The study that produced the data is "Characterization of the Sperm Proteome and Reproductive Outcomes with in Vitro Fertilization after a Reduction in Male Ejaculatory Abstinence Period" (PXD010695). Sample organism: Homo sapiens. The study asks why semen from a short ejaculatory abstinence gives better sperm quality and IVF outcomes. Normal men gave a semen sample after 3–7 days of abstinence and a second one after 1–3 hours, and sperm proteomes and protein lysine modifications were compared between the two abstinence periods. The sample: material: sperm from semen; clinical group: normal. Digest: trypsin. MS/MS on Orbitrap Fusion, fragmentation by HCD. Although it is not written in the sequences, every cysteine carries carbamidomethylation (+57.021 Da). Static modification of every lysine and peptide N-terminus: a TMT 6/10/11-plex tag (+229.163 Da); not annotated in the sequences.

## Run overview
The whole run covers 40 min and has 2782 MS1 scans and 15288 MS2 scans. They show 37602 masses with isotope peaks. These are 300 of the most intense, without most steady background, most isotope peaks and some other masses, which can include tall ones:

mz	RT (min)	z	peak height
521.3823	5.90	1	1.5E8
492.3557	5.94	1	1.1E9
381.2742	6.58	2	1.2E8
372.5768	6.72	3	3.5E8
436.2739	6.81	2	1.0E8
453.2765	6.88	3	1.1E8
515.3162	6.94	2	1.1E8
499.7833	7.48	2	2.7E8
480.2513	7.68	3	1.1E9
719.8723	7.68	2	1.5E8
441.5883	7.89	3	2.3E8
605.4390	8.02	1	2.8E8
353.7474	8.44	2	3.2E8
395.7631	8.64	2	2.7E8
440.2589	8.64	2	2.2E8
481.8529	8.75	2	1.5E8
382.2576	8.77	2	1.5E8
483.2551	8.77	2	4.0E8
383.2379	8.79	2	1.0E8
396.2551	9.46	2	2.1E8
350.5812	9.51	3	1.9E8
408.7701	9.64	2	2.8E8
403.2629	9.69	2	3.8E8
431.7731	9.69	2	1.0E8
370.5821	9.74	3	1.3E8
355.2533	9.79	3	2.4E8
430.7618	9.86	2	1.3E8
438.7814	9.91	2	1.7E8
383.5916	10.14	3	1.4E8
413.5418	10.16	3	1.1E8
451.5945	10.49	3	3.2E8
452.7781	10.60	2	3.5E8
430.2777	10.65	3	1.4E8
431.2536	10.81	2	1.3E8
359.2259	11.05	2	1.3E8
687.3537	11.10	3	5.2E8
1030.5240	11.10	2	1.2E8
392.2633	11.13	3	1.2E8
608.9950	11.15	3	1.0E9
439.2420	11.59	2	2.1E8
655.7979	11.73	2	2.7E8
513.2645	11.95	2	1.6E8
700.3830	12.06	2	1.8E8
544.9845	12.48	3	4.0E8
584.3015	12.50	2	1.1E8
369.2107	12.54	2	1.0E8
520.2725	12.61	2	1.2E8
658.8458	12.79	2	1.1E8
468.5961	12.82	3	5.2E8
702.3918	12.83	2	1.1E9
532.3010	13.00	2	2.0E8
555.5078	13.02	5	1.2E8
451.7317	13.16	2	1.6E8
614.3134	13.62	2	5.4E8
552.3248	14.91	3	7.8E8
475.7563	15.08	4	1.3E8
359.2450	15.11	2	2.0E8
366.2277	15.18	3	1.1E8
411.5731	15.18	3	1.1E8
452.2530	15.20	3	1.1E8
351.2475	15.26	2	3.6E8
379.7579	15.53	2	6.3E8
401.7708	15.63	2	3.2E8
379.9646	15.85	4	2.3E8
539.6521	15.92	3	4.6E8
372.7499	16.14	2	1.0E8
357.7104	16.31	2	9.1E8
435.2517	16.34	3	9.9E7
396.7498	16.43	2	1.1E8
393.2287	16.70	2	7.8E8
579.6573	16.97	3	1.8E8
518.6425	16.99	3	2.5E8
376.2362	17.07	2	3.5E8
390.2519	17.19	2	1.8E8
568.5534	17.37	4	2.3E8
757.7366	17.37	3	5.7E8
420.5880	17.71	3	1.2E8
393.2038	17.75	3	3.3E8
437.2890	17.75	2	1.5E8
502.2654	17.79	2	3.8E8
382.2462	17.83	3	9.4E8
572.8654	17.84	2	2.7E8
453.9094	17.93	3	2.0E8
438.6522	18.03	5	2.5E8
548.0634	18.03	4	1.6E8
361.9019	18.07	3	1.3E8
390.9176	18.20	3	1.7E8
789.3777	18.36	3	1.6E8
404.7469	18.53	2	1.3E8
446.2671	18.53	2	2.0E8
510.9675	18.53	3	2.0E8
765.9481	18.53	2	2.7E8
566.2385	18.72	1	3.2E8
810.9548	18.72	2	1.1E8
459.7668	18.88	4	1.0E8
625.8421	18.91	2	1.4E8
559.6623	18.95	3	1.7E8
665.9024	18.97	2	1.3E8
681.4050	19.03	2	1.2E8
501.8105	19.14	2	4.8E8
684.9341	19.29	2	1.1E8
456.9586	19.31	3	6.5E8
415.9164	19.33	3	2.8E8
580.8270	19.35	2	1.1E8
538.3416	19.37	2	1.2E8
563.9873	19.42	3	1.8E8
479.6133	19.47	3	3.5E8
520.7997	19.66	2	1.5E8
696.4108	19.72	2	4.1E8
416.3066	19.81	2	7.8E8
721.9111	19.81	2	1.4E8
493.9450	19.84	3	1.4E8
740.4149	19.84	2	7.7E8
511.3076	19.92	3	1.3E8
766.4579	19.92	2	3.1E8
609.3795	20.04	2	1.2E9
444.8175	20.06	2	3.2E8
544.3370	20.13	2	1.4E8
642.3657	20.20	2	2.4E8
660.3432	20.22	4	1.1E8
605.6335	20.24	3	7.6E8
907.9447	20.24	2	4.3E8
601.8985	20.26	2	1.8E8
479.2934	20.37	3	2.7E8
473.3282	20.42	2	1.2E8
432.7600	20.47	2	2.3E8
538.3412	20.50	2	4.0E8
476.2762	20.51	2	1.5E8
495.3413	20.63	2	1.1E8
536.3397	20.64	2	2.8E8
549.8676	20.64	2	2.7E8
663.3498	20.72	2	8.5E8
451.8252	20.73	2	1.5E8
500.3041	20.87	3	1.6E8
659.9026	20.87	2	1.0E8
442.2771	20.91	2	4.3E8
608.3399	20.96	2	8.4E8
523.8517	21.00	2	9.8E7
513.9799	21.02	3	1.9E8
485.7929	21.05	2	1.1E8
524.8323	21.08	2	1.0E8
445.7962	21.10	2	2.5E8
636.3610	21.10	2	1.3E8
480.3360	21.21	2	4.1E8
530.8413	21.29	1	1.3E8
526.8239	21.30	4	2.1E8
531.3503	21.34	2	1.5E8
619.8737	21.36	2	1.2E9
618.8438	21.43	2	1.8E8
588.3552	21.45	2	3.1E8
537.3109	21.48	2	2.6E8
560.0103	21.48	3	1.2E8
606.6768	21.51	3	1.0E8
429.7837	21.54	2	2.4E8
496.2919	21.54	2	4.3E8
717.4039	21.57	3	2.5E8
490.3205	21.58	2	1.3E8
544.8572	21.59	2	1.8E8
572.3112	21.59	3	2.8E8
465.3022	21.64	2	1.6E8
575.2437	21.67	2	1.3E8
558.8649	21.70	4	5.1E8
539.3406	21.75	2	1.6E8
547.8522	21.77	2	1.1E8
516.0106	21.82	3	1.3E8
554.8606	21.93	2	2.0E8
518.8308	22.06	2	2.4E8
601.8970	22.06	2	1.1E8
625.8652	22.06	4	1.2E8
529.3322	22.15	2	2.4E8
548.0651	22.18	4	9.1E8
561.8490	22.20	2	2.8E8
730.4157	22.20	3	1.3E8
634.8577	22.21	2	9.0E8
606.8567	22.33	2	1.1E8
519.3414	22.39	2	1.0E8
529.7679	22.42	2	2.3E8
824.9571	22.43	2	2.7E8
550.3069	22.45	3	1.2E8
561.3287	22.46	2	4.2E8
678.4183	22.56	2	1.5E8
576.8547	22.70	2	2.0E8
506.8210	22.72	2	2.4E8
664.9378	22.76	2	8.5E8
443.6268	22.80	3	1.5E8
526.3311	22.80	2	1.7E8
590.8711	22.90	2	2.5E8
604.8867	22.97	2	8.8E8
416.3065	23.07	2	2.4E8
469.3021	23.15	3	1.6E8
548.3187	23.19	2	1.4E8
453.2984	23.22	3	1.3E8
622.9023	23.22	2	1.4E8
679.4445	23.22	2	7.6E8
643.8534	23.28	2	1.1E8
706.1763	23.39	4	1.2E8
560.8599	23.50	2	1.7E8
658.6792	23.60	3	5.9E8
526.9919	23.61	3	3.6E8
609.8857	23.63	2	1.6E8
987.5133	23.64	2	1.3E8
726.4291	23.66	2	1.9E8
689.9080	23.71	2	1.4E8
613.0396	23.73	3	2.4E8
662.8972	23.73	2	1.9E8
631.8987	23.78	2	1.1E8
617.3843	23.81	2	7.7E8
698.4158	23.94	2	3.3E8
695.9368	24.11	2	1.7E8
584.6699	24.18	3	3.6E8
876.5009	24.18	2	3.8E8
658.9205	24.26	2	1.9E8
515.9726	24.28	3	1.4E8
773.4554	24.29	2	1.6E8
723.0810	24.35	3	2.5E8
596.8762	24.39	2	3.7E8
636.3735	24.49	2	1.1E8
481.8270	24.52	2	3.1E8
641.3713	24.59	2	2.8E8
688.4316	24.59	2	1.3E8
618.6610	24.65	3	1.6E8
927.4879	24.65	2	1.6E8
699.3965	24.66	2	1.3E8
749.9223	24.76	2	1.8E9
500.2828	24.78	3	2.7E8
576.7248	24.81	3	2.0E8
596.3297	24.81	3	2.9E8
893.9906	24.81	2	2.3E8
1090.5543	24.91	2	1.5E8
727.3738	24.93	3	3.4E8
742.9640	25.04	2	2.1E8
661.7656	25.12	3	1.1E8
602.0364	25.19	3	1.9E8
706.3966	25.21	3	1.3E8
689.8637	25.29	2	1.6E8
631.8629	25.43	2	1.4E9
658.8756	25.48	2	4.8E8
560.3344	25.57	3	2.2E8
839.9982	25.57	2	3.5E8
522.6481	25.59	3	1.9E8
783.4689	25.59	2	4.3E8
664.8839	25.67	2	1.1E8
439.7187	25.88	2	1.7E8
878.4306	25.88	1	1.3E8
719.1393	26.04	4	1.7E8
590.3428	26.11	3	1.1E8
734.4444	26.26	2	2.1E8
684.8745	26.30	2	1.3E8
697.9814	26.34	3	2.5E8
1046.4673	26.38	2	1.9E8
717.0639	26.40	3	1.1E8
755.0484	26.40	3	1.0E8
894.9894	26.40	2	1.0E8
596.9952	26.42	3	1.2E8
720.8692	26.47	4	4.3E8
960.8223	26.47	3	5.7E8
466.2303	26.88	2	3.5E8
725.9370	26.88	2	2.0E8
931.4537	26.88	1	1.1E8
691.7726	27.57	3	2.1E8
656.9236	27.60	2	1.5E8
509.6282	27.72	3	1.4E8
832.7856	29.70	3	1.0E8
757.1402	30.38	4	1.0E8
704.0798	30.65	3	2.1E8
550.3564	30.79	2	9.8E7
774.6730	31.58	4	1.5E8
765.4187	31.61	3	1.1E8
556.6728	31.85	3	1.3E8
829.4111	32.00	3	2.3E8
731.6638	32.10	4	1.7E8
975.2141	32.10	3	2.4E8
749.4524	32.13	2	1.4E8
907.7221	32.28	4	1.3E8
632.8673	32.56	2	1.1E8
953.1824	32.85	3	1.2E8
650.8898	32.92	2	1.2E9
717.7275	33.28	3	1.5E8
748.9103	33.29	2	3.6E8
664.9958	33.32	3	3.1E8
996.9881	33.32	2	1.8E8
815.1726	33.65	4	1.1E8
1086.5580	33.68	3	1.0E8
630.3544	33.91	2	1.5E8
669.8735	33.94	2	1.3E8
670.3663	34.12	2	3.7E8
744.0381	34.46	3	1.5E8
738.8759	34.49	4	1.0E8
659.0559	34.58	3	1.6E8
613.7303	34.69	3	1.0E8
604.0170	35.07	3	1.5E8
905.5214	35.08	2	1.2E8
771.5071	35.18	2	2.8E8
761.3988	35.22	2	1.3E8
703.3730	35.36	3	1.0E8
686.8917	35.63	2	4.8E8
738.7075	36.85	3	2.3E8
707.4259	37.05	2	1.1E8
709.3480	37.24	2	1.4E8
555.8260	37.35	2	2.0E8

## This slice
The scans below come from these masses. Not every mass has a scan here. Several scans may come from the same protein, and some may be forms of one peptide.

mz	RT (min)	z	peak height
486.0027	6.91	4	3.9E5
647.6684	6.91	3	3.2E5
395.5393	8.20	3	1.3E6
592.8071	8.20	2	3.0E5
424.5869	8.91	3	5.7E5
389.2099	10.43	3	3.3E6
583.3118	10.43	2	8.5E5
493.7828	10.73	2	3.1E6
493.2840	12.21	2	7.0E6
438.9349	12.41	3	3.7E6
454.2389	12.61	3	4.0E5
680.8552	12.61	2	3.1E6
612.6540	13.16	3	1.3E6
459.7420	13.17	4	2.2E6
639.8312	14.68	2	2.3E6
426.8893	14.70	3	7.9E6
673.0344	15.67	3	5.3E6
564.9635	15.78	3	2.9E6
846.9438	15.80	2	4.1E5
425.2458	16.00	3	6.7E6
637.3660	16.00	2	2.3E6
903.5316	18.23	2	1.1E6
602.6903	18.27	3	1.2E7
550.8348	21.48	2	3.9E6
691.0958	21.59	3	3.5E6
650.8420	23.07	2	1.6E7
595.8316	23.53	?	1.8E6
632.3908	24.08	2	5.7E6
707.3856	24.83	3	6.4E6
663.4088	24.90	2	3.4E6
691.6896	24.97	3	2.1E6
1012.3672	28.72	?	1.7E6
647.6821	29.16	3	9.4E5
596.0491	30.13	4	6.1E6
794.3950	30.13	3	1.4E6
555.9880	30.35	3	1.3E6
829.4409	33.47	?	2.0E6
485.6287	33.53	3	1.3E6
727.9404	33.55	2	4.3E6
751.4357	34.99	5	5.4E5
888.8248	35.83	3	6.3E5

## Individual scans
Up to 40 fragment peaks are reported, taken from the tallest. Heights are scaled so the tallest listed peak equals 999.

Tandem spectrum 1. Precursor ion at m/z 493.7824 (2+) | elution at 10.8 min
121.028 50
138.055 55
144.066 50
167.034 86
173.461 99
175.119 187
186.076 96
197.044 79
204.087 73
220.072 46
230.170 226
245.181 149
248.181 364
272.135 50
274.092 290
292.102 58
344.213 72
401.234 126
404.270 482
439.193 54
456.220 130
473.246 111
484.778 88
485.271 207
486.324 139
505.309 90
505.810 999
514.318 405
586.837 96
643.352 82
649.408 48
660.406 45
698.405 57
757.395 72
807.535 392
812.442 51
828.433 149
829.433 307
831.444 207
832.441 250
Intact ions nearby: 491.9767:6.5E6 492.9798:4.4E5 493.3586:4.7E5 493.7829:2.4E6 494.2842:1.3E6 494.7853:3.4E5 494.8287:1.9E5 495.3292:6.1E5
Match: NGIPSNR, 98%
Source protein: Acyl-protein thioesterase 1 (LYPLA1, O75608)
Matched peaks: 175.119 -> y1, 473.246 -> y4, 643.352 -> y6, 344.213 -> b1, 401.234 -> b2, 514.318 -> b3, 698.405 -> b5, 812.442 -> b6, 272.135 -> y2-NH3, 456.220 -> y4-NH3, 486.324 -> a3, 484.778 -> precursor-H2O^2, 485.271 -> precursor-NH3^2, 230.170 -> intact tag

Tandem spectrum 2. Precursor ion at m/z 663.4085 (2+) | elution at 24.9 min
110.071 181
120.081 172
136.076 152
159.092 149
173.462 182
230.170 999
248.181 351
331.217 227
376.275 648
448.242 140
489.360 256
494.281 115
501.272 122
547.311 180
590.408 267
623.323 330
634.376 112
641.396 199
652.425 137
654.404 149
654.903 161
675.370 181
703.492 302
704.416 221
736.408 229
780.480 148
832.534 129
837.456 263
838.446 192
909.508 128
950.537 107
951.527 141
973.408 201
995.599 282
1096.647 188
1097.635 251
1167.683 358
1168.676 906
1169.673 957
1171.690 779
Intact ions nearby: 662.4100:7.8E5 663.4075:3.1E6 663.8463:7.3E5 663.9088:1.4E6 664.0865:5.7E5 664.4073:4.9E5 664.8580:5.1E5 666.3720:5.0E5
Match: TYELTLK, 50%; or TYEITLK, 50%
Source protein: Hydrocephalus-inducing protein homolog (HYDIN, Q4G0P3)
Matched peaks (top candidate): 376.275 -> y1, 489.360 -> y2, 590.408 -> y3, 703.492 -> y4, 832.534 -> y5, 995.599 -> y6, 331.217 -> b1, 494.281 -> b2, 623.323 -> b3, 736.408 -> b4, 837.456 -> b5, 950.537 -> b6, 654.404 -> precursor-H2O^2, 136.076 -> imm(Y), 230.170 -> intact tag, 654.903 -> precursor-H2O^2 iso1

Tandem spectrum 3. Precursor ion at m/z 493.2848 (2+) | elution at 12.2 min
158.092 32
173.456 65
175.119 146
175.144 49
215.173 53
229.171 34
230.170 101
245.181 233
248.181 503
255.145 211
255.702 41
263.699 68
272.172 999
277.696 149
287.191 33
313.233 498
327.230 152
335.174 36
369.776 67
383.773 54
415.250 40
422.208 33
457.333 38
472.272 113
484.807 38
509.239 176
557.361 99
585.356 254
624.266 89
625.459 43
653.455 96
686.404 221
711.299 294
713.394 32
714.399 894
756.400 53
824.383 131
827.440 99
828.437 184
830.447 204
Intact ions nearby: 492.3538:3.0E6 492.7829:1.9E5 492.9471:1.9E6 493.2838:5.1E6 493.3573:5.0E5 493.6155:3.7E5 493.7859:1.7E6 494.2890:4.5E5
Match: GQGLEPR, 99%
Source protein: Hydrocephalus-inducing protein homolog (HYDIN, Q4G0P3)
Matched peaks: 175.119 -> y1, 272.172 -> y2, 287.191 -> b1, 415.250 -> b2, 472.272 -> b3, 585.356 -> b4, 714.399 -> b5, 158.092 -> y1-NH3, 255.145 -> y2-NH3, 557.361 -> a4, 686.404 -> a5, 230.170 -> intact tag

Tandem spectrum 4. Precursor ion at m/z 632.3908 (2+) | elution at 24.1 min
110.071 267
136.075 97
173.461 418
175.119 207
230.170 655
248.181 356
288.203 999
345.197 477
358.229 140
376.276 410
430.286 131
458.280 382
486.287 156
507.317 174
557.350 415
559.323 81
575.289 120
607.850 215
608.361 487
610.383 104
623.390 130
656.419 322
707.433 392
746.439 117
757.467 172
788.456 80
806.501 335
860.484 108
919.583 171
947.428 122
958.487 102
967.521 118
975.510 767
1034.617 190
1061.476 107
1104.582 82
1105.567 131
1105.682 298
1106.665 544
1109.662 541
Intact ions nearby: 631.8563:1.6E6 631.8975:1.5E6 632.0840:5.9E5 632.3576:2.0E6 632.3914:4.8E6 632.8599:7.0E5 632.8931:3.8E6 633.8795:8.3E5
Match: DIVVTMK, 99%
Source protein: Hydrocephalus-inducing protein homolog (HYDIN, Q4G0P3)
Matched peaks: 376.276 -> y1, 507.317 -> y2, 608.361 -> y3, 707.433 -> y4, 806.501 -> y5, 919.583 -> y6, 345.197 -> b1, 458.280 -> b2, 557.350 -> b3, 656.419 -> b4, 757.467 -> b5, 430.286 -> a2, 623.390 -> precursor-H2O^2, 230.170 -> intact tag

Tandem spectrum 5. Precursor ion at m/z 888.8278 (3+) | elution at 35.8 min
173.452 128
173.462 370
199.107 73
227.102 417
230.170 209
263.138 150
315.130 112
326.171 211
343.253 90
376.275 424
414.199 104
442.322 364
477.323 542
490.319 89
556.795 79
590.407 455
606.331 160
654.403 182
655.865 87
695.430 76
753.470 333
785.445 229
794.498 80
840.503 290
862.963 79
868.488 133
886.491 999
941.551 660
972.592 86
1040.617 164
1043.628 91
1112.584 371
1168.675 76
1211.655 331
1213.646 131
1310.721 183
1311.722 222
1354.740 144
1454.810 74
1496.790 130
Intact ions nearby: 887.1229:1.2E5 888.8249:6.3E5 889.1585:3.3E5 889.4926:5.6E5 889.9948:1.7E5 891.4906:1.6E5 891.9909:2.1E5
Match: LVPN(deam)MTPEVVGEQVTSYLTK, 95%
Source protein: Cytosolic non-specific dipeptidase (CNDP2, Q96KP4)
Matched peaks: 376.275 -> y1, 477.323 -> y2, 590.407 -> y3, 753.470 -> y4, 840.503 -> y5, 941.551 -> y6, 1040.617 -> y7, 1168.675 -> y8, 1354.740 -> y10, 343.253 -> b1, 442.322 -> b2, 654.403 -> b4, 785.445 -> b5, 886.491 -> b6, 1112.584 -> b8, 1211.655 -> b9, 1310.721 -> b10, 1496.790 -> b12, 868.488 -> b6-H2O, 199.107 -> int TP, 227.102 -> int PE, 315.130 -> int GEQ, 326.171 -> int PEV, 414.199 -> int VGEQ, 230.170 -> intact tag, 1311.722 -> b10 iso1

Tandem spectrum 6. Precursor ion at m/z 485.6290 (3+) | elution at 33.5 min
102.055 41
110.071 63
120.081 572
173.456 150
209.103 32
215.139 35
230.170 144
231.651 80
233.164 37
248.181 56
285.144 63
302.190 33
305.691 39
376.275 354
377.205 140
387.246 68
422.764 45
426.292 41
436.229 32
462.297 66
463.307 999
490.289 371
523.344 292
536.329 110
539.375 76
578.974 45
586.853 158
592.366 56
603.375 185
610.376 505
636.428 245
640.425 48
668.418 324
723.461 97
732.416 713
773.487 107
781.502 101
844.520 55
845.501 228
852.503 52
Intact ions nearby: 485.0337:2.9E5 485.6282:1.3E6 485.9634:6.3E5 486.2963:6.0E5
Match: M(ox)ILELFSK, 99%
Source protein: Glutathione S-transferase omega-1 (GSTO1, P78417)
Matched peaks: 376.275 -> y1, 463.307 -> y2, 610.376 -> y3, 305.691 -> y3^2, 723.461 -> y4, 852.503 -> y5, 377.205 -> b1, 490.289 -> b2, 603.375 -> b3, 732.416 -> b4, 845.501 -> b5, 592.366 -> y3-H2O, 426.292 -> b2-CH4SO, 539.375 -> b3-CH4SO, 668.418 -> b4-CH4SO, 781.502 -> b5-CH4SO, 462.297 -> a2, 102.055 -> imm(E), 120.081 -> imm(F), 230.170 -> intact tag

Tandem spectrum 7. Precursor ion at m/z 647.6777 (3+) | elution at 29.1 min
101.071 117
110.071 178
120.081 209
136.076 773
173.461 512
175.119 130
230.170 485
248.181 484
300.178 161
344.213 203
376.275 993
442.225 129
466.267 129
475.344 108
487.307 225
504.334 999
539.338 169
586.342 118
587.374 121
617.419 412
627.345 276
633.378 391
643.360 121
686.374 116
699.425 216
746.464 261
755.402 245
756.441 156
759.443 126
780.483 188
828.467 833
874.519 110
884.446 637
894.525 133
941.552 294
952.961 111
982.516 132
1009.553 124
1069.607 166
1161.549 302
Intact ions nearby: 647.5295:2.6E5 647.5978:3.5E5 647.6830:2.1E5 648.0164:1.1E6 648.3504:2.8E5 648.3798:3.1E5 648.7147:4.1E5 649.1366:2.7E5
Match: NPWQEYNYLQK, 99%
Source protein: Conserved oligomeric Golgi complex subunit 7 (COG7, P83436)
Matched peaks: 376.275 -> y1, 504.334 -> y2, 617.419 -> y3, 780.483 -> y4, 894.525 -> y5, 344.213 -> b1, 627.345 -> b3, 755.402 -> b4, 884.446 -> b5, 1161.549 -> b7, 487.307 -> y2-NH3, 101.071 -> imm(Q), 136.076 -> imm(Y), 230.170 -> intact tag
Further peaks fit a co-eluting peptide: QVELELQQIEQK (3+), giving 586.342 -> b3, 633.378 -> y3, 699.425 -> b4, 746.464 -> y4, 828.467 -> b5, 874.519 -> y5, 941.552 -> b6, 1069.607 -> b7

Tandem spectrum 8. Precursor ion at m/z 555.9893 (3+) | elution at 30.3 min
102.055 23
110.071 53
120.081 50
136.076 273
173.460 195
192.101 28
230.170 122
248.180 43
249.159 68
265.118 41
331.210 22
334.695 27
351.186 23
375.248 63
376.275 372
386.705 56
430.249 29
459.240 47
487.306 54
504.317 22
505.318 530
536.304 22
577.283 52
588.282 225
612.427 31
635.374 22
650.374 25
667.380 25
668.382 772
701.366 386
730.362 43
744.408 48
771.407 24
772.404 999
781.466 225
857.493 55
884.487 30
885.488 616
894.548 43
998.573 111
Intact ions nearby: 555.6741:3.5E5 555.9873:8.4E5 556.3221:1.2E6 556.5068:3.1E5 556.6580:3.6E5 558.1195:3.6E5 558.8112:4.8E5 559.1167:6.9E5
Match: NDELALLYEK, 99%
Source protein: Cilia- and flagella-associated protein 58 (CFAP58, Q5T655)
Matched peaks: 376.275 -> y1, 505.318 -> y2, 668.382 -> y3, 334.695 -> y3^2, 781.466 -> y4, 894.548 -> y5, 459.240 -> b2, 588.282 -> b3, 701.366 -> b4, 772.404 -> b5, 885.488 -> b6, 998.573 -> b7, 487.306 -> y2-H2O, 650.374 -> y3-H2O, 744.408 -> a5, 857.493 -> a6, 102.055 -> imm(E), 136.076 -> imm(Y), 230.170 -> intact tag

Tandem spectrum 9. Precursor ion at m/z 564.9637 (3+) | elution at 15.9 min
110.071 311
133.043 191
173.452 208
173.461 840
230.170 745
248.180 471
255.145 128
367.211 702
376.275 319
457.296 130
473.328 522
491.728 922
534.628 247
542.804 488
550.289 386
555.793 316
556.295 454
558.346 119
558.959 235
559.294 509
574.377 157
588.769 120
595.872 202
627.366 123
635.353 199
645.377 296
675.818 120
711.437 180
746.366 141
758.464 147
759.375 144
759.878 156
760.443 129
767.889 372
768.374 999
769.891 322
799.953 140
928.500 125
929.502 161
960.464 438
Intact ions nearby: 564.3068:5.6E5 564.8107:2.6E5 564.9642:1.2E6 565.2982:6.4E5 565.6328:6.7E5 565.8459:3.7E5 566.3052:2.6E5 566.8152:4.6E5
Match: LNECVDHTPK with a sodium ion in place of a proton (+21.982 Da) (unlocalised), 90%
Source protein: Glutathione S-transferase omega-1 (GSTO1, P78417)
Matched peaks: 376.275 -> y1, 473.328 -> y2, 574.377 -> y3, 711.437 -> y4, 675.818 -> y9^2, 457.296 -> b2, 746.366 -> b4, 929.502 -> y6-H2O, 558.346 -> a3, 558.959 -> precursor-H2O^3, 110.071 -> imm(H), 133.043 -> imm(C(cam)), 230.170 -> intact tag

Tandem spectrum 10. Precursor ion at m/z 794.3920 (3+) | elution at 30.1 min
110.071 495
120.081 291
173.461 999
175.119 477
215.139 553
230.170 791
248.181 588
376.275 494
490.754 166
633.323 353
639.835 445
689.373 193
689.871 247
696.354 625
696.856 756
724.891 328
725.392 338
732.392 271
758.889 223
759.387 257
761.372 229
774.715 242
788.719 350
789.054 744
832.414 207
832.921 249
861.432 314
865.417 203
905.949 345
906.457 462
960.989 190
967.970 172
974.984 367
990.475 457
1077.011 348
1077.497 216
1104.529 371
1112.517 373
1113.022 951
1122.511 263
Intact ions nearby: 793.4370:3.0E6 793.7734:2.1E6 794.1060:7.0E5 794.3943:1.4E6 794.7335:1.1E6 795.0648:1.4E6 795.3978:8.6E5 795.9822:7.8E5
Match: SMANVEELRQEFFHMQR, 99%
Source protein: Cilia- and flagella-associated protein 58 (CFAP58, Q5T655)
Matched peaks: 175.119 -> y1, 865.417 -> y6, 1122.511 -> y8, 696.354 -> y10^2, 633.323 -> b4, 732.392 -> b5, 861.432 -> b6, 990.475 -> b7, 758.889 -> b11^2, 832.414 -> b12^2, 905.949 -> b13^2, 788.719 -> precursor-NH3^3, 110.071 -> imm(H), 120.081 -> imm(F), 230.170 -> intact tag, 696.856 -> y10^2 iso1, 759.387 -> b11^2 iso1, 789.054 -> precursor-NH3^3 iso1, 832.921 -> b12^2 iso1, 906.457 -> b13^2 iso1

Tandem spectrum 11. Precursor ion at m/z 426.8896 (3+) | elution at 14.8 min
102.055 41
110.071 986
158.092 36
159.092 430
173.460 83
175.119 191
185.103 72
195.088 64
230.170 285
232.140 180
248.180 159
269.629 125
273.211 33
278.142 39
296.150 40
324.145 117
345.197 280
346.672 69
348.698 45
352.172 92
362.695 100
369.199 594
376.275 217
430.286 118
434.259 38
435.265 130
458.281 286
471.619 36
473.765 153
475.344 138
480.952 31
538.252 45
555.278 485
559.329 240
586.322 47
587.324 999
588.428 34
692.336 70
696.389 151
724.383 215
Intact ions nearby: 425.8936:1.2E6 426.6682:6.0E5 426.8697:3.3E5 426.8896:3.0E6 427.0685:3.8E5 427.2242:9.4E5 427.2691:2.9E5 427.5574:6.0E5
Match: DLEHWHGR, 99%
Source protein: Ciliary microtubule inner protein 4 (CIMIP4, O43247)
Matched peaks: 175.119 -> y1, 232.140 -> y2, 369.199 -> y3, 185.103 -> y3^2, 555.278 -> y4, 278.142 -> y4^2, 692.336 -> y5, 346.672 -> y5^2, 345.197 -> b1, 458.281 -> b2, 587.324 -> b3, 724.383 -> b4, 362.695 -> b4^2, 158.092 -> y1-NH3, 352.172 -> y3-NH3, 538.252 -> y4-NH3, 269.629 -> y4-NH3^2, 430.286 -> a2, 559.329 -> a3, 696.389 -> a4, 195.088 -> int HG, 296.150 -> int HW-CO, 324.145 -> int HW, 102.055 -> imm(E), 110.071 -> imm(H), 159.092 -> imm(W), 230.170 -> intact tag

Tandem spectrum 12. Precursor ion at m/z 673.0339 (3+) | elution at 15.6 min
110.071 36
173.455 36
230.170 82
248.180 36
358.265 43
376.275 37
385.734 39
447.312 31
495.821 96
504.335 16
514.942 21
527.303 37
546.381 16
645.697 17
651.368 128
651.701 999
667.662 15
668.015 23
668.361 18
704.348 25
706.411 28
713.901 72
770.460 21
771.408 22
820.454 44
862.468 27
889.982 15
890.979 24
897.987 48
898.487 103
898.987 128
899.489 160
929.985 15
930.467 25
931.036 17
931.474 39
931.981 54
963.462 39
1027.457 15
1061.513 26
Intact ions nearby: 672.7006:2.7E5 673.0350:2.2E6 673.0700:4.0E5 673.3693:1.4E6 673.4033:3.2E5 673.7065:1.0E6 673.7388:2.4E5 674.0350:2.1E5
Match: M(ox)VDSAYDKEQK, 90%
Source protein: Cilia- and flagella-associated protein 58 (CFAP58, Q5T655)
Matched peaks: 376.275 -> y1, 504.335 -> y2, 495.821 -> y4^2, 713.901 -> y8^2, 771.408 -> y9^2, 1027.457 -> b7, 358.265 -> y1-H2O, 527.303 -> b3-CH4SO, 963.462 -> b7-CH4SO, 651.701 -> precursor-CH4SO^3, 230.170 -> intact tag

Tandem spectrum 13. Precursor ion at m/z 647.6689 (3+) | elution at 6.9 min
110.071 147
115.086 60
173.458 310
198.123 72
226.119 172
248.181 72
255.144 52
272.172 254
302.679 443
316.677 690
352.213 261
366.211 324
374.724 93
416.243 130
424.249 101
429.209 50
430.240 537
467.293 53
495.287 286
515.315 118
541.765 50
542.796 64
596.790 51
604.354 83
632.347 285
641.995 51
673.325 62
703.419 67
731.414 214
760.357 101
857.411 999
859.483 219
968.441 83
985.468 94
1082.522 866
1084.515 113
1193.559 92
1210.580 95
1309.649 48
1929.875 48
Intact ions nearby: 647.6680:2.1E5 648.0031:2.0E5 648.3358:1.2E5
Match: GHAHVQPQPSGSQEPR, 99%
Source protein: Hydrocephalus-inducing protein homolog (HYDIN, Q4G0P3)
Matched peaks: 272.172 -> y2, 673.325 -> y6, 760.357 -> y7, 857.411 -> y8, 429.209 -> y8^2, 985.468 -> y9, 1082.522 -> y10, 541.765 -> y10^2, 1210.580 -> y11, 1309.649 -> y12, 424.249 -> b2, 495.287 -> b3, 632.347 -> b4, 316.677 -> b4^2, 731.414 -> b5, 366.211 -> b5^2, 430.240 -> b6^2, 542.796 -> b8^2, 255.144 -> y2-NH3, 968.441 -> y9-NH3, 1193.559 -> y11-NH3, 596.790 -> y11-H2O^2, 467.293 -> a3, 604.354 -> a4, 703.419 -> a5, 641.995 -> precursor-NH3^3, 198.123 -> int QP-CO, 226.119 -> int QP, 110.071 -> imm(H)

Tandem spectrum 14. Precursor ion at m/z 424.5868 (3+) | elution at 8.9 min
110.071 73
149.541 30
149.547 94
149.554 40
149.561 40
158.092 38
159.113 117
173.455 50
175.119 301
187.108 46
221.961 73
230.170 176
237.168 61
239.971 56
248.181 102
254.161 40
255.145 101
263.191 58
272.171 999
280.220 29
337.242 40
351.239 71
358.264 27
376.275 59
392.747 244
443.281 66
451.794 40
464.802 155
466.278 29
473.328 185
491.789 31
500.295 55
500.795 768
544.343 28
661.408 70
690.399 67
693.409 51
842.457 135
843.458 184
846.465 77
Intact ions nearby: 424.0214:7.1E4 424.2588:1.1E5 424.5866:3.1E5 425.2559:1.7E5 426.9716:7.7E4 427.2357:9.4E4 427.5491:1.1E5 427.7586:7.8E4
Match: KNPSDPR, 95%
Source protein: Delta(14)-sterol reductase TM7SF2 (TM7SF2, O76062)
Matched peaks: 175.119 -> y1, 272.171 -> y2, 351.239 -> b2^2, 443.281 -> b4^2, 500.795 -> b5^2, 158.092 -> y1-NH3, 254.161 -> y2-H2O, 255.145 -> y2-NH3, 491.789 -> b5-H2O^2, 230.170 -> intact tag

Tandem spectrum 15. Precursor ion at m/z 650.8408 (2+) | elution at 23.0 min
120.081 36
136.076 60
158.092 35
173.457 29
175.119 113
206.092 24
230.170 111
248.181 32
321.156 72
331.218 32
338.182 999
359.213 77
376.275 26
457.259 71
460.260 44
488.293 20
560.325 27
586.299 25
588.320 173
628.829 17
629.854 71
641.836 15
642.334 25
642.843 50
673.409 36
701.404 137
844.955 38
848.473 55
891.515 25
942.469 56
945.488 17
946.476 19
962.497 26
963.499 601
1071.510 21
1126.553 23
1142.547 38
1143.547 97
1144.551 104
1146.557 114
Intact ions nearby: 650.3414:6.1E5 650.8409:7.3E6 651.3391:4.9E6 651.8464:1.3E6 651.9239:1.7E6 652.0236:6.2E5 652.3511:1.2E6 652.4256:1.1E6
Match: ETQIFDYR, 99%
Source protein: Cilia- and flagella-associated protein 58 (CFAP58, Q5T655)
Matched peaks: 175.119 -> y1, 338.182 -> y2, 942.469 -> y7, 359.213 -> b1, 460.260 -> b2, 588.320 -> b3, 701.404 -> b4, 848.473 -> b5, 963.499 -> b6, 1126.553 -> b7, 158.092 -> y1-NH3, 321.156 -> y2-NH3, 945.488 -> b6-H2O, 946.476 -> b6-NH3, 331.218 -> a1, 560.325 -> a3, 673.409 -> a4, 641.836 -> precursor-H2O^2, 120.081 -> imm(F), 136.076 -> imm(Y), 230.170 -> intact tag

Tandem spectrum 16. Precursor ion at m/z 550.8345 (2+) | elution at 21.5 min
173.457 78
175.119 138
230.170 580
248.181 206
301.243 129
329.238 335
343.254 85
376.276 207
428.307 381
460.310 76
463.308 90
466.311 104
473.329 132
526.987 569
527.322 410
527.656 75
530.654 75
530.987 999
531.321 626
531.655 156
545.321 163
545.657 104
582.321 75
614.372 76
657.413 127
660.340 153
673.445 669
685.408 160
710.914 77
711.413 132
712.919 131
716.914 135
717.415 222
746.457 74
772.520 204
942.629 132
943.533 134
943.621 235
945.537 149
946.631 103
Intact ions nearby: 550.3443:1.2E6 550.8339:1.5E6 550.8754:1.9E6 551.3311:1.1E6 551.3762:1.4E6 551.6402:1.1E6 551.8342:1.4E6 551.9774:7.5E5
Match: AIEAALGAR, 90%
Source protein: Intraflagellar transport protein 172 homolog (IFT172, Q9UG01)
Matched peaks: 175.119 -> y1, 614.372 -> b4, 685.408 -> b5, 657.413 -> a5, 230.170 -> intact tag

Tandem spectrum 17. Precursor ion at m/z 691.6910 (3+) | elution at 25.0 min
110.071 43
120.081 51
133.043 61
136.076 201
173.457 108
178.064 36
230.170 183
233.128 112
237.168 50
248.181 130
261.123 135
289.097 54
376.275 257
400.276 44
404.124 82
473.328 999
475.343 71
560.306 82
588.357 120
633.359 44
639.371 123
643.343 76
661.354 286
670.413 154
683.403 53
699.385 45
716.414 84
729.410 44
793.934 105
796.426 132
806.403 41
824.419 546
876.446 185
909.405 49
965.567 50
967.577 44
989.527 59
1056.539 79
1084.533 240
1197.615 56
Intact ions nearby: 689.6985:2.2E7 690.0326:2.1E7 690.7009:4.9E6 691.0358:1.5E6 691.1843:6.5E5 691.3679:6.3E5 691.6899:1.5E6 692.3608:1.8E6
Match: GICTYPYICQDPK, 99%
Source protein: Hydrocephalus-inducing protein homolog (HYDIN, Q4G0P3)
Matched peaks: 376.275 -> y1, 473.328 -> y2, 237.168 -> y2^2, 588.357 -> y3, 716.414 -> y4, 876.446 -> y5, 989.527 -> y6, 400.276 -> b2, 560.306 -> b3, 661.354 -> b4, 824.419 -> b5, 1084.533 -> b7, 1197.615 -> b8, 699.385 -> y4-NH3, 643.343 -> b4-H2O, 806.403 -> b5-H2O, 633.359 -> a4, 796.426 -> a5, 1056.539 -> a7, 233.128 -> int YP-CO, 261.123 -> int YP, 289.097 -> int CQ, 404.124 -> int CQD, 133.043 -> imm(C(cam)), 136.076 -> imm(Y), 230.170 -> intact tag

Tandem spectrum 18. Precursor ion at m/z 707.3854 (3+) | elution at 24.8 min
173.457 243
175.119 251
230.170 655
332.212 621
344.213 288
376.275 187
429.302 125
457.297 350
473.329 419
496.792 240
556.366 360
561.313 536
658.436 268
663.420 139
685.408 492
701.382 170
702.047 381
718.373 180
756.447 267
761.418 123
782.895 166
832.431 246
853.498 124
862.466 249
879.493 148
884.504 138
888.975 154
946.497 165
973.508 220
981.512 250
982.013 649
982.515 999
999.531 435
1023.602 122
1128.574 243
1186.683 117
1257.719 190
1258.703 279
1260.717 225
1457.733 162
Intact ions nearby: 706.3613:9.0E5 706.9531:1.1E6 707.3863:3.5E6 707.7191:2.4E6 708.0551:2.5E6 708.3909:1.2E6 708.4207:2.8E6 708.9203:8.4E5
Match: NLVEAQDEITDMKR, 99%
Source protein: Cilia- and flagella-associated protein 58 (CFAP58, Q5T655)
Matched peaks: 175.119 -> y1, 663.420 -> y3, 332.212 -> y3^2, 879.493 -> y5, 496.792 -> y6^2, 561.313 -> y7^2, 718.373 -> y10^2, 782.895 -> y11^2, 832.431 -> y12^2, 888.975 -> y13^2, 344.213 -> b1, 457.297 -> b2, 556.366 -> b3, 685.408 -> b4, 756.447 -> b5, 884.504 -> b6, 999.531 -> b7, 1128.574 -> b8, 1457.733 -> b11, 761.418 -> y4-NH3, 862.466 -> y5-NH3, 981.512 -> b7-H2O, 429.302 -> a2, 701.382 -> precursor-H2O^3, 230.170 -> intact tag

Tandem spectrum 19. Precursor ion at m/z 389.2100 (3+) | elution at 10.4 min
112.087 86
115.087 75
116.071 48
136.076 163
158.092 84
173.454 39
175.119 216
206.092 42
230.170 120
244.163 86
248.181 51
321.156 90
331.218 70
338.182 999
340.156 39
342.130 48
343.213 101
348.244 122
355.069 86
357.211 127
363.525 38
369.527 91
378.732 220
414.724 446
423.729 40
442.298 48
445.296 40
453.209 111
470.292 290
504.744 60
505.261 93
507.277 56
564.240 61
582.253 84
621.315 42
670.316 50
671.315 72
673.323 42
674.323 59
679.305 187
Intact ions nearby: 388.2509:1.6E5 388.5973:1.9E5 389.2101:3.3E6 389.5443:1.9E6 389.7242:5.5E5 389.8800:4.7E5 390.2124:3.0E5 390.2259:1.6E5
Match: TRPEDYR, 99%
Source protein: Conserved oligomeric Golgi complex subunit 7 (COG7, P83436)
Matched peaks: 175.119 -> y1, 338.182 -> y2, 453.209 -> y3, 582.253 -> y4, 679.305 -> y5, 340.156 -> y5^2, 331.218 -> b1, 244.163 -> b2^2, 357.211 -> b4^2, 414.724 -> b5^2, 158.092 -> y1-NH3, 321.156 -> y2-NH3, 564.240 -> y4-H2O, 470.292 -> b2-NH3, 342.130 -> int PED, 112.087 -> imm(R-NH3), 136.076 -> imm(Y), 230.170 -> intact tag

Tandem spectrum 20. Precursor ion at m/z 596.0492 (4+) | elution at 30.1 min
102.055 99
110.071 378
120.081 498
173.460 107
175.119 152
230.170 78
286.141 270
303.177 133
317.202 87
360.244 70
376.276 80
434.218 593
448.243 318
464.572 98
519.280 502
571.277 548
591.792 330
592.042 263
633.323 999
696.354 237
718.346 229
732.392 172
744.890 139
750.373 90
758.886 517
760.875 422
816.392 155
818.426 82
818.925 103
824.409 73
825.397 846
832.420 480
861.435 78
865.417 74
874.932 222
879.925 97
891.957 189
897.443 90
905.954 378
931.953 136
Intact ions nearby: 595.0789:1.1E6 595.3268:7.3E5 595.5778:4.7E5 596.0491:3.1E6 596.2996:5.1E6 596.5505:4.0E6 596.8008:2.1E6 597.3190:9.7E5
The same neutral mass as scan 10, at another charge and at about the same time. Shared peaks include scan 10's b5, b6, b11^2, b12^2, b13^2, y1, y6 and y10^2.
Match: SMANVEELRQEFFHMQR, 99%
Source protein: Cilia- and flagella-associated protein 58 (CFAP58, Q5T655)
Matched peaks: 175.119 -> y1, 303.177 -> y2, 434.218 -> y3, 571.277 -> y4, 286.141 -> y4^2, 718.346 -> y5, 865.417 -> y6, 696.354 -> y10^2, 464.572 -> y10^3, 760.875 -> y11^2, 825.397 -> y12^2, 874.932 -> y13^2, 931.953 -> y14^2, 317.202 -> b1, 448.243 -> b2, 519.280 -> b3, 633.323 -> b4, 732.392 -> b5, 861.435 -> b6, 758.886 -> b11^2, 832.420 -> b12^2, 905.954 -> b13^2, 816.392 -> y12-H2O^2, 750.373 -> b11-NH3^2, 897.443 -> b13-NH3^2, 591.792 -> precursor-NH3^4, 102.055 -> imm(E), 110.071 -> imm(H), 120.081 -> imm(F), 230.170 -> intact tag, 592.042 -> precursor-NH3^4 iso1

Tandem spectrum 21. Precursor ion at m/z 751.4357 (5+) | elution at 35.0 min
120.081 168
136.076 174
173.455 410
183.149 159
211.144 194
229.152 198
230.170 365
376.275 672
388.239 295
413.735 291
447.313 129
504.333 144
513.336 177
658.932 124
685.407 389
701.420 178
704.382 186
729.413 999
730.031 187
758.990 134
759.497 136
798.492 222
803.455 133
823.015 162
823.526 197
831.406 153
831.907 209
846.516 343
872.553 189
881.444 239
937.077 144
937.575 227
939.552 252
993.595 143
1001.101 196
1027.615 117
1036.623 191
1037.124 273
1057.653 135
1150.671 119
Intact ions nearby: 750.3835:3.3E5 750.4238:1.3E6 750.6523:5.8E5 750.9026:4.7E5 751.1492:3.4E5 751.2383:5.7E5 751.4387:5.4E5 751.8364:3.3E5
Match: ASPPFPLISNAQDLAQEVQTVLKPVHHK at M+1, 90%; or ASPPFPLISN(deam)AQDLAQEVQTVLKPVHHK, 5%
Source protein: Protein PALS1 (PALS1, Q8N3R9)
Matched peaks (top candidate): 376.275 -> y1, 513.336 -> y2, 846.516 -> y5, 658.932 -> y7^2, 758.990 -> y9^2, 823.015 -> y10^2, 872.553 -> y11^2, 937.077 -> y12^2, 1001.101 -> y13^2, 1036.623 -> y14^2, 1150.671 -> y16^2, 388.239 -> b2, 729.413 -> b5, 939.552 -> b7, 1027.615 -> y14-H2O^2, 701.420 -> a5, 183.149 -> int PL-CO, 211.144 -> int PL, 120.081 -> imm(F), 230.170 -> intact tag, 759.497 -> y9^2 iso1, 937.575 -> y12^2 iso1, 1037.124 -> y14^2 iso1

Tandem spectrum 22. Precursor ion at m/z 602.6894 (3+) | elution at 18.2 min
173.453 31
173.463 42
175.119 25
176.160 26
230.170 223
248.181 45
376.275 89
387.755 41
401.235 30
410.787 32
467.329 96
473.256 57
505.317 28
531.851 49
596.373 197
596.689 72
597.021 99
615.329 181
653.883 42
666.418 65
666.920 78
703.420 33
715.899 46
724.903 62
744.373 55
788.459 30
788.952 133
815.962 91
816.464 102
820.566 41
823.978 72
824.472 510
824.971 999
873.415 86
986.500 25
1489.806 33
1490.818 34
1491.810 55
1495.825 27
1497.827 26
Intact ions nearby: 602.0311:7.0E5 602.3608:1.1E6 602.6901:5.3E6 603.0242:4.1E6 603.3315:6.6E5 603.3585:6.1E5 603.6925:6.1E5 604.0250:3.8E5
Match: GNVDEELSKK, 99%
Source protein: Protein phosphatase inhibitor 2 (PPP1R2, P41236)
Matched peaks: 376.275 -> y1, 820.566 -> y3, 410.787 -> y3^2, 467.329 -> y4^2, 531.851 -> y5^2, 596.373 -> y6^2, 653.883 -> y7^2, 703.420 -> y8^2, 401.235 -> b2, 615.329 -> b4, 744.373 -> b5, 873.415 -> b6, 986.500 -> b7, 715.899 -> b9^2, 596.689 -> precursor-H2O^3, 597.021 -> precursor-NH3^3, 230.170 -> intact tag

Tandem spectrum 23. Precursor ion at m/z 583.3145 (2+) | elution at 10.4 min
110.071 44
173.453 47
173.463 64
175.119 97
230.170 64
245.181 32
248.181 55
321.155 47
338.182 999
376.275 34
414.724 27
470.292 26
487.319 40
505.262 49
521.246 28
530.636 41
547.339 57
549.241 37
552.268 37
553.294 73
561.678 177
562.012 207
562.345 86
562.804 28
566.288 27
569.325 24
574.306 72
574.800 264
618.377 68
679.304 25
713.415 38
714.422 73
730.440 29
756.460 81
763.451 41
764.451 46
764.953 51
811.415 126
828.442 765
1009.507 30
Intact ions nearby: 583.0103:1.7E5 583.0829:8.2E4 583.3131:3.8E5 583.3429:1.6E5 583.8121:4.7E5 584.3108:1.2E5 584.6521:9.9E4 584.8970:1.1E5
The same neutral mass as scan 19, in a different charge state and at about the same time. Shared peaks include that scan's b5^2, y1, y2 and y5.
Match: TRPEDYR, 90%
Source protein: Conserved oligomeric Golgi complex subunit 7 (COG7, P83436)
Matched peaks: 175.119 -> y1, 338.182 -> y2, 679.304 -> y5, 487.319 -> b2, 713.415 -> b4, 828.442 -> b5, 414.724 -> b5^2, 321.155 -> y2-NH3, 470.292 -> b2-NH3, 811.415 -> b5-NH3, 574.306 -> precursor-H2O^2, 574.800 -> precursor-NH3^2, 230.170 -> intact tag

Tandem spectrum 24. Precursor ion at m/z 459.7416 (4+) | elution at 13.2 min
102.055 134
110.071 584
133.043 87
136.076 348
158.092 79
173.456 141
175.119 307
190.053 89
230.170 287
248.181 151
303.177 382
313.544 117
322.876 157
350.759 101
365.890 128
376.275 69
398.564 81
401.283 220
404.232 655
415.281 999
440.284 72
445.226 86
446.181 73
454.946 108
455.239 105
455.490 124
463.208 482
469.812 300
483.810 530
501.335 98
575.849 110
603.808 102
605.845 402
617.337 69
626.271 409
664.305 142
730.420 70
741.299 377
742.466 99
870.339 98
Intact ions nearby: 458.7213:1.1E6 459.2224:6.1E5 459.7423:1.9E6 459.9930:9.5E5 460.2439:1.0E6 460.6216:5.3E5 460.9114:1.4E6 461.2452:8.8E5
Match: LKEHEDYCGAR, 99%
Source protein: TRAF-type zinc finger domain-containing protein 1 (TRAFD1, O14545)
Matched peaks: 175.119 -> y1, 303.177 -> y3, 463.208 -> y4, 626.271 -> y5, 741.299 -> y6, 870.339 -> y7, 350.759 -> b2^2, 415.281 -> b3^2, 483.810 -> b4^2, 322.876 -> b4^3, 365.890 -> b5^3, 605.845 -> b6^2, 404.232 -> b6^3, 158.092 -> y1-NH3, 446.181 -> y4-NH3, 455.239 -> precursor-H2O^4, 455.490 -> precursor-NH3^4, 102.055 -> imm(E), 110.071 -> imm(H), 133.043 -> imm(C(cam)), 136.076 -> imm(Y), 230.170 -> intact tag

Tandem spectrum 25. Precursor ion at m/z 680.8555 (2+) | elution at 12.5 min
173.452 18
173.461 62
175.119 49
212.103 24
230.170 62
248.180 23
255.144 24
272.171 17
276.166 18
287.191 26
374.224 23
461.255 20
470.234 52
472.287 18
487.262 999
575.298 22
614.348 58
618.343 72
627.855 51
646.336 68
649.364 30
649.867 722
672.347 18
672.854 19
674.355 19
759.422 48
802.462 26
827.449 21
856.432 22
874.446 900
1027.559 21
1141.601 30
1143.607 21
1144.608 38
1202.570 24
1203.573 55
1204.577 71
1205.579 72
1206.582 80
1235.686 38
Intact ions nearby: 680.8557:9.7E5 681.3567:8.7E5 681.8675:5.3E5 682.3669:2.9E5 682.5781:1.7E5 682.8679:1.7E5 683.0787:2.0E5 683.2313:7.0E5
Match: GSSGGALDPNTR, 99%
Source protein: Hydrocephalus-inducing protein homolog (HYDIN, Q4G0P3)
Matched peaks: 175.119 -> y1, 276.166 -> y2, 487.262 -> y4, 287.191 -> b1, 374.224 -> b2, 461.255 -> b3, 575.298 -> b5, 646.336 -> b6, 759.422 -> b7, 874.446 -> b8, 470.234 -> y4-NH3, 856.432 -> b8-H2O, 618.343 -> a6, 672.347 -> precursor-NH3^2, 212.103 -> int PN, 230.170 -> intact tag, 672.854 -> precursor-NH3^2 iso1

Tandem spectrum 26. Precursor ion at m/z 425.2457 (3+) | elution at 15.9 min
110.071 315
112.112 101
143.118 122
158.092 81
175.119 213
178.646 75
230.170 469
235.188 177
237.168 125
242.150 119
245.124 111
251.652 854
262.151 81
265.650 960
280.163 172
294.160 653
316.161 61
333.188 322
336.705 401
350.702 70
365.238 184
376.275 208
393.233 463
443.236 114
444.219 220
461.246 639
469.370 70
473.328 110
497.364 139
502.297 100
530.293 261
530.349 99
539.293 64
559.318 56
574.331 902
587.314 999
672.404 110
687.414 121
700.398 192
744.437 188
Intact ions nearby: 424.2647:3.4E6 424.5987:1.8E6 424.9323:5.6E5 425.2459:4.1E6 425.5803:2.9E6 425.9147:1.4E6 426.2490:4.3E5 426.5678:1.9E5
Match: YHGILQASR, 99%
Source protein: Mitochondrial thiamine pyrophosphate carrier (SLC25A19, Q9HC21)
Matched peaks: 175.119 -> y1, 262.151 -> y2, 333.188 -> y3, 461.246 -> y4, 574.331 -> y5, 687.414 -> y6, 744.437 -> y7, 393.233 -> b1, 530.293 -> b2, 265.650 -> b2^2, 587.314 -> b3, 294.160 -> b3^2, 700.398 -> b4, 350.702 -> b4^2, 158.092 -> y1-NH3, 245.124 -> y2-NH3, 316.161 -> y3-NH3, 443.236 -> y4-H2O, 444.219 -> y4-NH3, 365.238 -> a1, 502.297 -> a2, 559.318 -> a3, 672.404 -> a4, 242.150 -> int LQ, 110.071 -> imm(H), 230.170 -> intact tag

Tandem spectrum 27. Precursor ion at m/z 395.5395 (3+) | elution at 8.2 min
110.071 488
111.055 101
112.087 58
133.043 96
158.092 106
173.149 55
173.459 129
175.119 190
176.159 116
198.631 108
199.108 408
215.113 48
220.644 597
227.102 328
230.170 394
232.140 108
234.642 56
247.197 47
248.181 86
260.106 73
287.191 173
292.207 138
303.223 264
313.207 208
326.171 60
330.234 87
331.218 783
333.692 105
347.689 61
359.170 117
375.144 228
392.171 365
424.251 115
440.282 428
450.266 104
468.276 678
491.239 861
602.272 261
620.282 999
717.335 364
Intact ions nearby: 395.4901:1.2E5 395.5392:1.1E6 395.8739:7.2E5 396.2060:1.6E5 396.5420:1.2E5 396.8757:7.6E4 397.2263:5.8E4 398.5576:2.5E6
Match: THPEVCGR, 99%
Source protein: TRAF-type zinc finger domain-containing protein 1 (TRAFD1, O14545)
Matched peaks: 175.119 -> y1, 232.140 -> y2, 392.171 -> y3, 491.239 -> y4, 620.282 -> y5, 717.335 -> y6, 359.170 -> y6^2, 331.218 -> b1, 468.276 -> b2, 234.642 -> b2^2, 347.689 -> b4^2, 158.092 -> y1-NH3, 215.113 -> y2-NH3, 375.144 -> y3-NH3, 602.272 -> y5-H2O, 450.266 -> b2-H2O, 303.223 -> a1, 440.282 -> a2, 199.108 -> int PE-CO, 227.102 -> int PE, 260.106 -> int VC, 326.171 -> int PEV, 110.071 -> imm(H), 112.087 -> imm(R-NH3), 133.043 -> imm(C(cam)), 230.170 -> intact tag

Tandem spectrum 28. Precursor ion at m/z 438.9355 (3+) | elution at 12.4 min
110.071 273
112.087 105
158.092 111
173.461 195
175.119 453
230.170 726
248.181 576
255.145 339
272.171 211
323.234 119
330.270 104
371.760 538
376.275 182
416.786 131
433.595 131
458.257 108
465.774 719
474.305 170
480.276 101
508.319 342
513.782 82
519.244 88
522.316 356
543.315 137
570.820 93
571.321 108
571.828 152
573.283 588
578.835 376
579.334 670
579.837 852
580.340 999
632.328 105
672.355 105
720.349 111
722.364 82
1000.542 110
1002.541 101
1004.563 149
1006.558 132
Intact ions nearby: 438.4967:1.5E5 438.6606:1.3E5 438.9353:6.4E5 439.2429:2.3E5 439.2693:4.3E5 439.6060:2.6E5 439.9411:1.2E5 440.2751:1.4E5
Match: NNDKIPR, 98%
Source protein: Hydrocephalus-inducing protein homolog (HYDIN, Q4G0P3)
Matched peaks: 175.119 -> y1, 272.171 -> y2, 371.760 -> y4^2, 458.257 -> b2, 573.283 -> b3, 465.774 -> b4^2, 522.316 -> b5^2, 158.092 -> y1-NH3, 255.145 -> y2-NH3, 112.087 -> imm(R-NH3), 230.170 -> intact tag

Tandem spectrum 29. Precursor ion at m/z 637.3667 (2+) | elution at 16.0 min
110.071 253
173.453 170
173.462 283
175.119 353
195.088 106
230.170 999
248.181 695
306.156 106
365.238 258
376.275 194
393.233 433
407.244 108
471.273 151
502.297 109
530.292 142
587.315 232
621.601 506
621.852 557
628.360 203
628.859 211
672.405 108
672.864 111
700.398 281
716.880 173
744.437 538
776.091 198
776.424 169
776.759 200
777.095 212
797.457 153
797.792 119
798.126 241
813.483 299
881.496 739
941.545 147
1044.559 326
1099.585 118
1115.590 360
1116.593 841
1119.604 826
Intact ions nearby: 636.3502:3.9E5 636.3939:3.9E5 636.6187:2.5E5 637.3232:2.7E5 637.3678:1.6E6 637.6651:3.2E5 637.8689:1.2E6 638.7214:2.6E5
The same neutral mass as scan 26, at another charge and at about the same time. Recurring here: scan 26's b1, b2, b3, b4, y1 and y7.
Match: YHGILQASR, 99%
Source protein: Mitochondrial thiamine pyrophosphate carrier (SLC25A19, Q9HC21)
Matched peaks: 175.119 -> y1, 744.437 -> y7, 881.496 -> y8, 393.233 -> b1, 530.292 -> b2, 587.315 -> b3, 700.398 -> b4, 813.483 -> b5, 407.244 -> b5^2, 941.545 -> b6, 471.273 -> b6^2, 365.238 -> a1, 502.297 -> a2, 672.405 -> a4, 628.360 -> precursor-H2O^2, 628.859 -> precursor-NH3^2, 110.071 -> imm(H), 230.170 -> intact tag

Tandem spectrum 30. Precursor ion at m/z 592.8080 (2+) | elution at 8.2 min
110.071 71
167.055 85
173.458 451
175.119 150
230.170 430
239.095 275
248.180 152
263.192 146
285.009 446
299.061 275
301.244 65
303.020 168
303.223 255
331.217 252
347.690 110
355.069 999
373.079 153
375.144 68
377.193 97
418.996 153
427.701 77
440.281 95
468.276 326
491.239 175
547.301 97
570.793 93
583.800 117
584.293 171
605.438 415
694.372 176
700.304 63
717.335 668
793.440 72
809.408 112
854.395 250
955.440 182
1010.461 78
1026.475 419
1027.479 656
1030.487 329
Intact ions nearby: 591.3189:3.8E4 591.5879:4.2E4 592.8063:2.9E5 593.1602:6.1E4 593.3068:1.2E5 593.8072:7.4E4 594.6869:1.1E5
Same neutral mass as scan 27, at another charge and at about the same time. Shared peaks include scan 27's b1, b2, b4^2, y1, y4 and y6.
Match: THPEVCGR, 98%
Source protein: TRAF-type zinc finger domain-containing protein 1 (TRAFD1, O14545)
Matched peaks: 175.119 -> y1, 491.239 -> y4, 717.335 -> y6, 854.395 -> y7, 427.701 -> y7^2, 331.217 -> b1, 468.276 -> b2, 694.372 -> b4, 347.690 -> b4^2, 793.440 -> b5, 375.144 -> y3-NH3, 700.304 -> y6-NH3, 303.223 -> a1, 440.281 -> a2, 583.800 -> precursor-H2O^2, 584.293 -> precursor-NH3^2, 110.071 -> imm(H), 230.170 -> intact tag

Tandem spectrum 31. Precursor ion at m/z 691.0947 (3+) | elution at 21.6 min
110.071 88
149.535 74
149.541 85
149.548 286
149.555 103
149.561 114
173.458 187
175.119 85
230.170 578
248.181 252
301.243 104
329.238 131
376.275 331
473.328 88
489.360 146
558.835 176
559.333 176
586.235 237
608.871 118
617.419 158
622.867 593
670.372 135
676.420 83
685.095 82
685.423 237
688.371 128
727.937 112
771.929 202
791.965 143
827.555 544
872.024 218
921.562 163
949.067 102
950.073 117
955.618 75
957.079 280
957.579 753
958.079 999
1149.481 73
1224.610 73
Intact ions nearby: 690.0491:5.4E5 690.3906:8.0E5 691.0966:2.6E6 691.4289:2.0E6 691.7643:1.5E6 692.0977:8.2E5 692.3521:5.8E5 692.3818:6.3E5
Match: VTEEAKQPLQLK, 99%
Source protein: Hydrocephalus-inducing protein homolog (HYDIN, Q4G0P3)
Matched peaks: 376.275 -> y1, 489.360 -> y2, 617.419 -> y3, 827.555 -> y5, 955.618 -> y6, 872.024 -> y11^2, 329.238 -> b1, 559.333 -> b3, 688.371 -> b4, 558.835 -> b6^2, 622.867 -> b7^2, 727.937 -> b9^2, 791.965 -> b10^2, 301.243 -> a1, 685.095 -> precursor-H2O^3, 685.423 -> precursor-NH3^3, 230.170 -> intact tag

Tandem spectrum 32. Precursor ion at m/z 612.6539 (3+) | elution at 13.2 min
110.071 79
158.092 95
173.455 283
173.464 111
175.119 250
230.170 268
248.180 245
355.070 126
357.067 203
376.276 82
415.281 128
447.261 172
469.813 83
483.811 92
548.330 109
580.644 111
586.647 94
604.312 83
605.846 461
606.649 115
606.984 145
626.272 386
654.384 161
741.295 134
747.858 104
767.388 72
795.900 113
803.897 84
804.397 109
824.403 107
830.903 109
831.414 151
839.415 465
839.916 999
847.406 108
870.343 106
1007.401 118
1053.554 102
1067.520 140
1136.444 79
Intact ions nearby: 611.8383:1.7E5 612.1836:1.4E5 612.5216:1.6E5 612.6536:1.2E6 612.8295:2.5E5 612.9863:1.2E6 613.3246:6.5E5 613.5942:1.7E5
Same neutral mass as scan 24, at another charge and at about the same time. The peaks in common include that scan's b3^2, b4^2, b6^2, y1, y5, y6 and y7.
Match: LKEHEDYCGAR, 99%
Source protein: TRAF-type zinc finger domain-containing protein 1 (TRAFD1, O14545)
Matched peaks: 175.119 -> y1, 626.272 -> y5, 741.295 -> y6, 870.343 -> y7, 1007.401 -> y8, 1136.444 -> y9, 415.281 -> b3^2, 483.811 -> b4^2, 548.330 -> b5^2, 605.846 -> b6^2, 767.388 -> b8^2, 795.900 -> b9^2, 831.414 -> b10^2, 158.092 -> y1-NH3, 606.649 -> precursor-H2O^3, 606.984 -> precursor-NH3^3, 110.071 -> imm(H), 230.170 -> intact tag

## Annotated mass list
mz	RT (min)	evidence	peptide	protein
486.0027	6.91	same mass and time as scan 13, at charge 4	GHAHVQPQPSGSQEPR	HYDIN
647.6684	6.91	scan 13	GHAHVQPQPSGSQEPR	HYDIN
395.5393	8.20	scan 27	THPEVCGR	TRAFD1
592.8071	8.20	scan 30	THPEVCGR	TRAFD1
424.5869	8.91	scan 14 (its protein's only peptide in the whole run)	KNPSDPR	TM7SF2 (rests on one peptide)
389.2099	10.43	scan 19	TRPEDYR	COG7
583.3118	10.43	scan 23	TRPEDYR	COG7
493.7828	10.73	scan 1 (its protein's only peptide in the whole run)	NGIPSNR	LYPLA1 (rests on one peptide)
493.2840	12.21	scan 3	GQGLEPR	HYDIN
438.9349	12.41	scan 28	NNDKIPR	HYDIN
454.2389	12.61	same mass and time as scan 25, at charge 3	GSSGGALDPNTR	HYDIN
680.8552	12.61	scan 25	GSSGGALDPNTR	HYDIN
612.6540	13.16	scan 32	LKEHEDYCGAR	TRAFD1
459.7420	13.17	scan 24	LKEHEDYCGAR	TRAFD1
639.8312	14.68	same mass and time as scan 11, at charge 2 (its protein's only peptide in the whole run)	DLEHWHGR	CIMIP4 (rests on one peptide)
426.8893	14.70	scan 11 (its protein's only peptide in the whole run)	DLEHWHGR	CIMIP4 (rests on one peptide)
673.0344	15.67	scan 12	M(ox)VDSAYDKEQK	CFAP58
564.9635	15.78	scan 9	LNECVDHTPK with a sodium ion in place of a proton (+21.982 Da); the site is not settled	GSTO1
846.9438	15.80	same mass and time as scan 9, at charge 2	LNECVDHTPK + a sodium ion in place of a proton (+21.982 Da) (site open)	GSTO1
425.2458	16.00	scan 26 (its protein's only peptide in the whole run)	YHGILQASR	SLC25A19 (rests on one peptide)
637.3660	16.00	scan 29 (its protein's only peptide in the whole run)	YHGILQASR	SLC25A19 (rests on one peptide)
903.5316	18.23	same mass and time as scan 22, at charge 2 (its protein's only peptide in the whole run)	GNVDEELSKK	PPP1R2 (rests on one peptide)
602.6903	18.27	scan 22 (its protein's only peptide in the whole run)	GNVDEELSKK	PPP1R2 (rests on one peptide)
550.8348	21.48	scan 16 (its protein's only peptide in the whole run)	AIEAALGAR	IFT172 (rests on one peptide)
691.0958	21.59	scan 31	VTEEAKQPLQLK	HYDIN
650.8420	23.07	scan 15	ETQIFDYR	CFAP58
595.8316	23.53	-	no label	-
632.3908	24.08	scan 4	DIVVTMK	HYDIN
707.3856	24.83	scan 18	NLVEAQDEITDMKR	CFAP58
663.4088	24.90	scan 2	TYELTLK (I or L uncertain)	HYDIN
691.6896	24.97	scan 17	GICTYPYICQDPK	HYDIN
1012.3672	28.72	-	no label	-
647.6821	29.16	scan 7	NPWQEYNYLQK	COG7
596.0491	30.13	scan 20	SMANVEELRQEFFHMQR	CFAP58
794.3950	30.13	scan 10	SMANVEELRQEFFHMQR	CFAP58
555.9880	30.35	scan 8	NDELALLYEK	CFAP58
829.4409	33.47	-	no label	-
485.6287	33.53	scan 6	M(ox)ILELFSK	GSTO1
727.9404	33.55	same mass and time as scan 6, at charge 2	M(ox)ILELFSK	GSTO1
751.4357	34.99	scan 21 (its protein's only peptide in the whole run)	ASPPFPLISNAQDLAQEVQTVLKPVHHK at M+1	PALS1 (rests on one peptide)
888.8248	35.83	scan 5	LVPN(deam)MTPEVVGEQVTSYLTK	CNDP2

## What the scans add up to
- Scans 2, 3, 4, 13, 17, 25, 28 and 31: 8 peptides of Hydrocephalus-inducing protein homolog (HYDIN, Q4G0P3). These scans cover residues 124-130, 965-980, 1372-1378, 1817-1823, 2787-2799, 3062-3073, 3708-3714 and 3971-3982 of its 5121 residues.
- Scans 6 and 9: 2 peptides of Glutathione S-transferase omega-1 (GSTO1, P78417). These scans cover residues 115-122 and 189-198 of its 241 residues.
- Scans 7, 19 and 23: 2 peptides of Conserved oligomeric Golgi complex subunit 7 (COG7, P83436). These scans cover residues 527-537 and 742-748 of its 770 residues.
- Scans 8, 10, 12, 15, 18 and 20: 5 peptides of Cilia- and flagella-associated protein 58 (CFAP58, Q5T655). These scans cover residues 105-115, 467-474, 504-517, 621-630 and 672-688 of its 872 residues.
- Scans 24, 27, 30 and 32: 2 peptides of TRAF-type zinc finger domain-containing protein 1 (TRAFD1, O14545). These scans cover residues 102-112 and 130-137 of its 582 residues.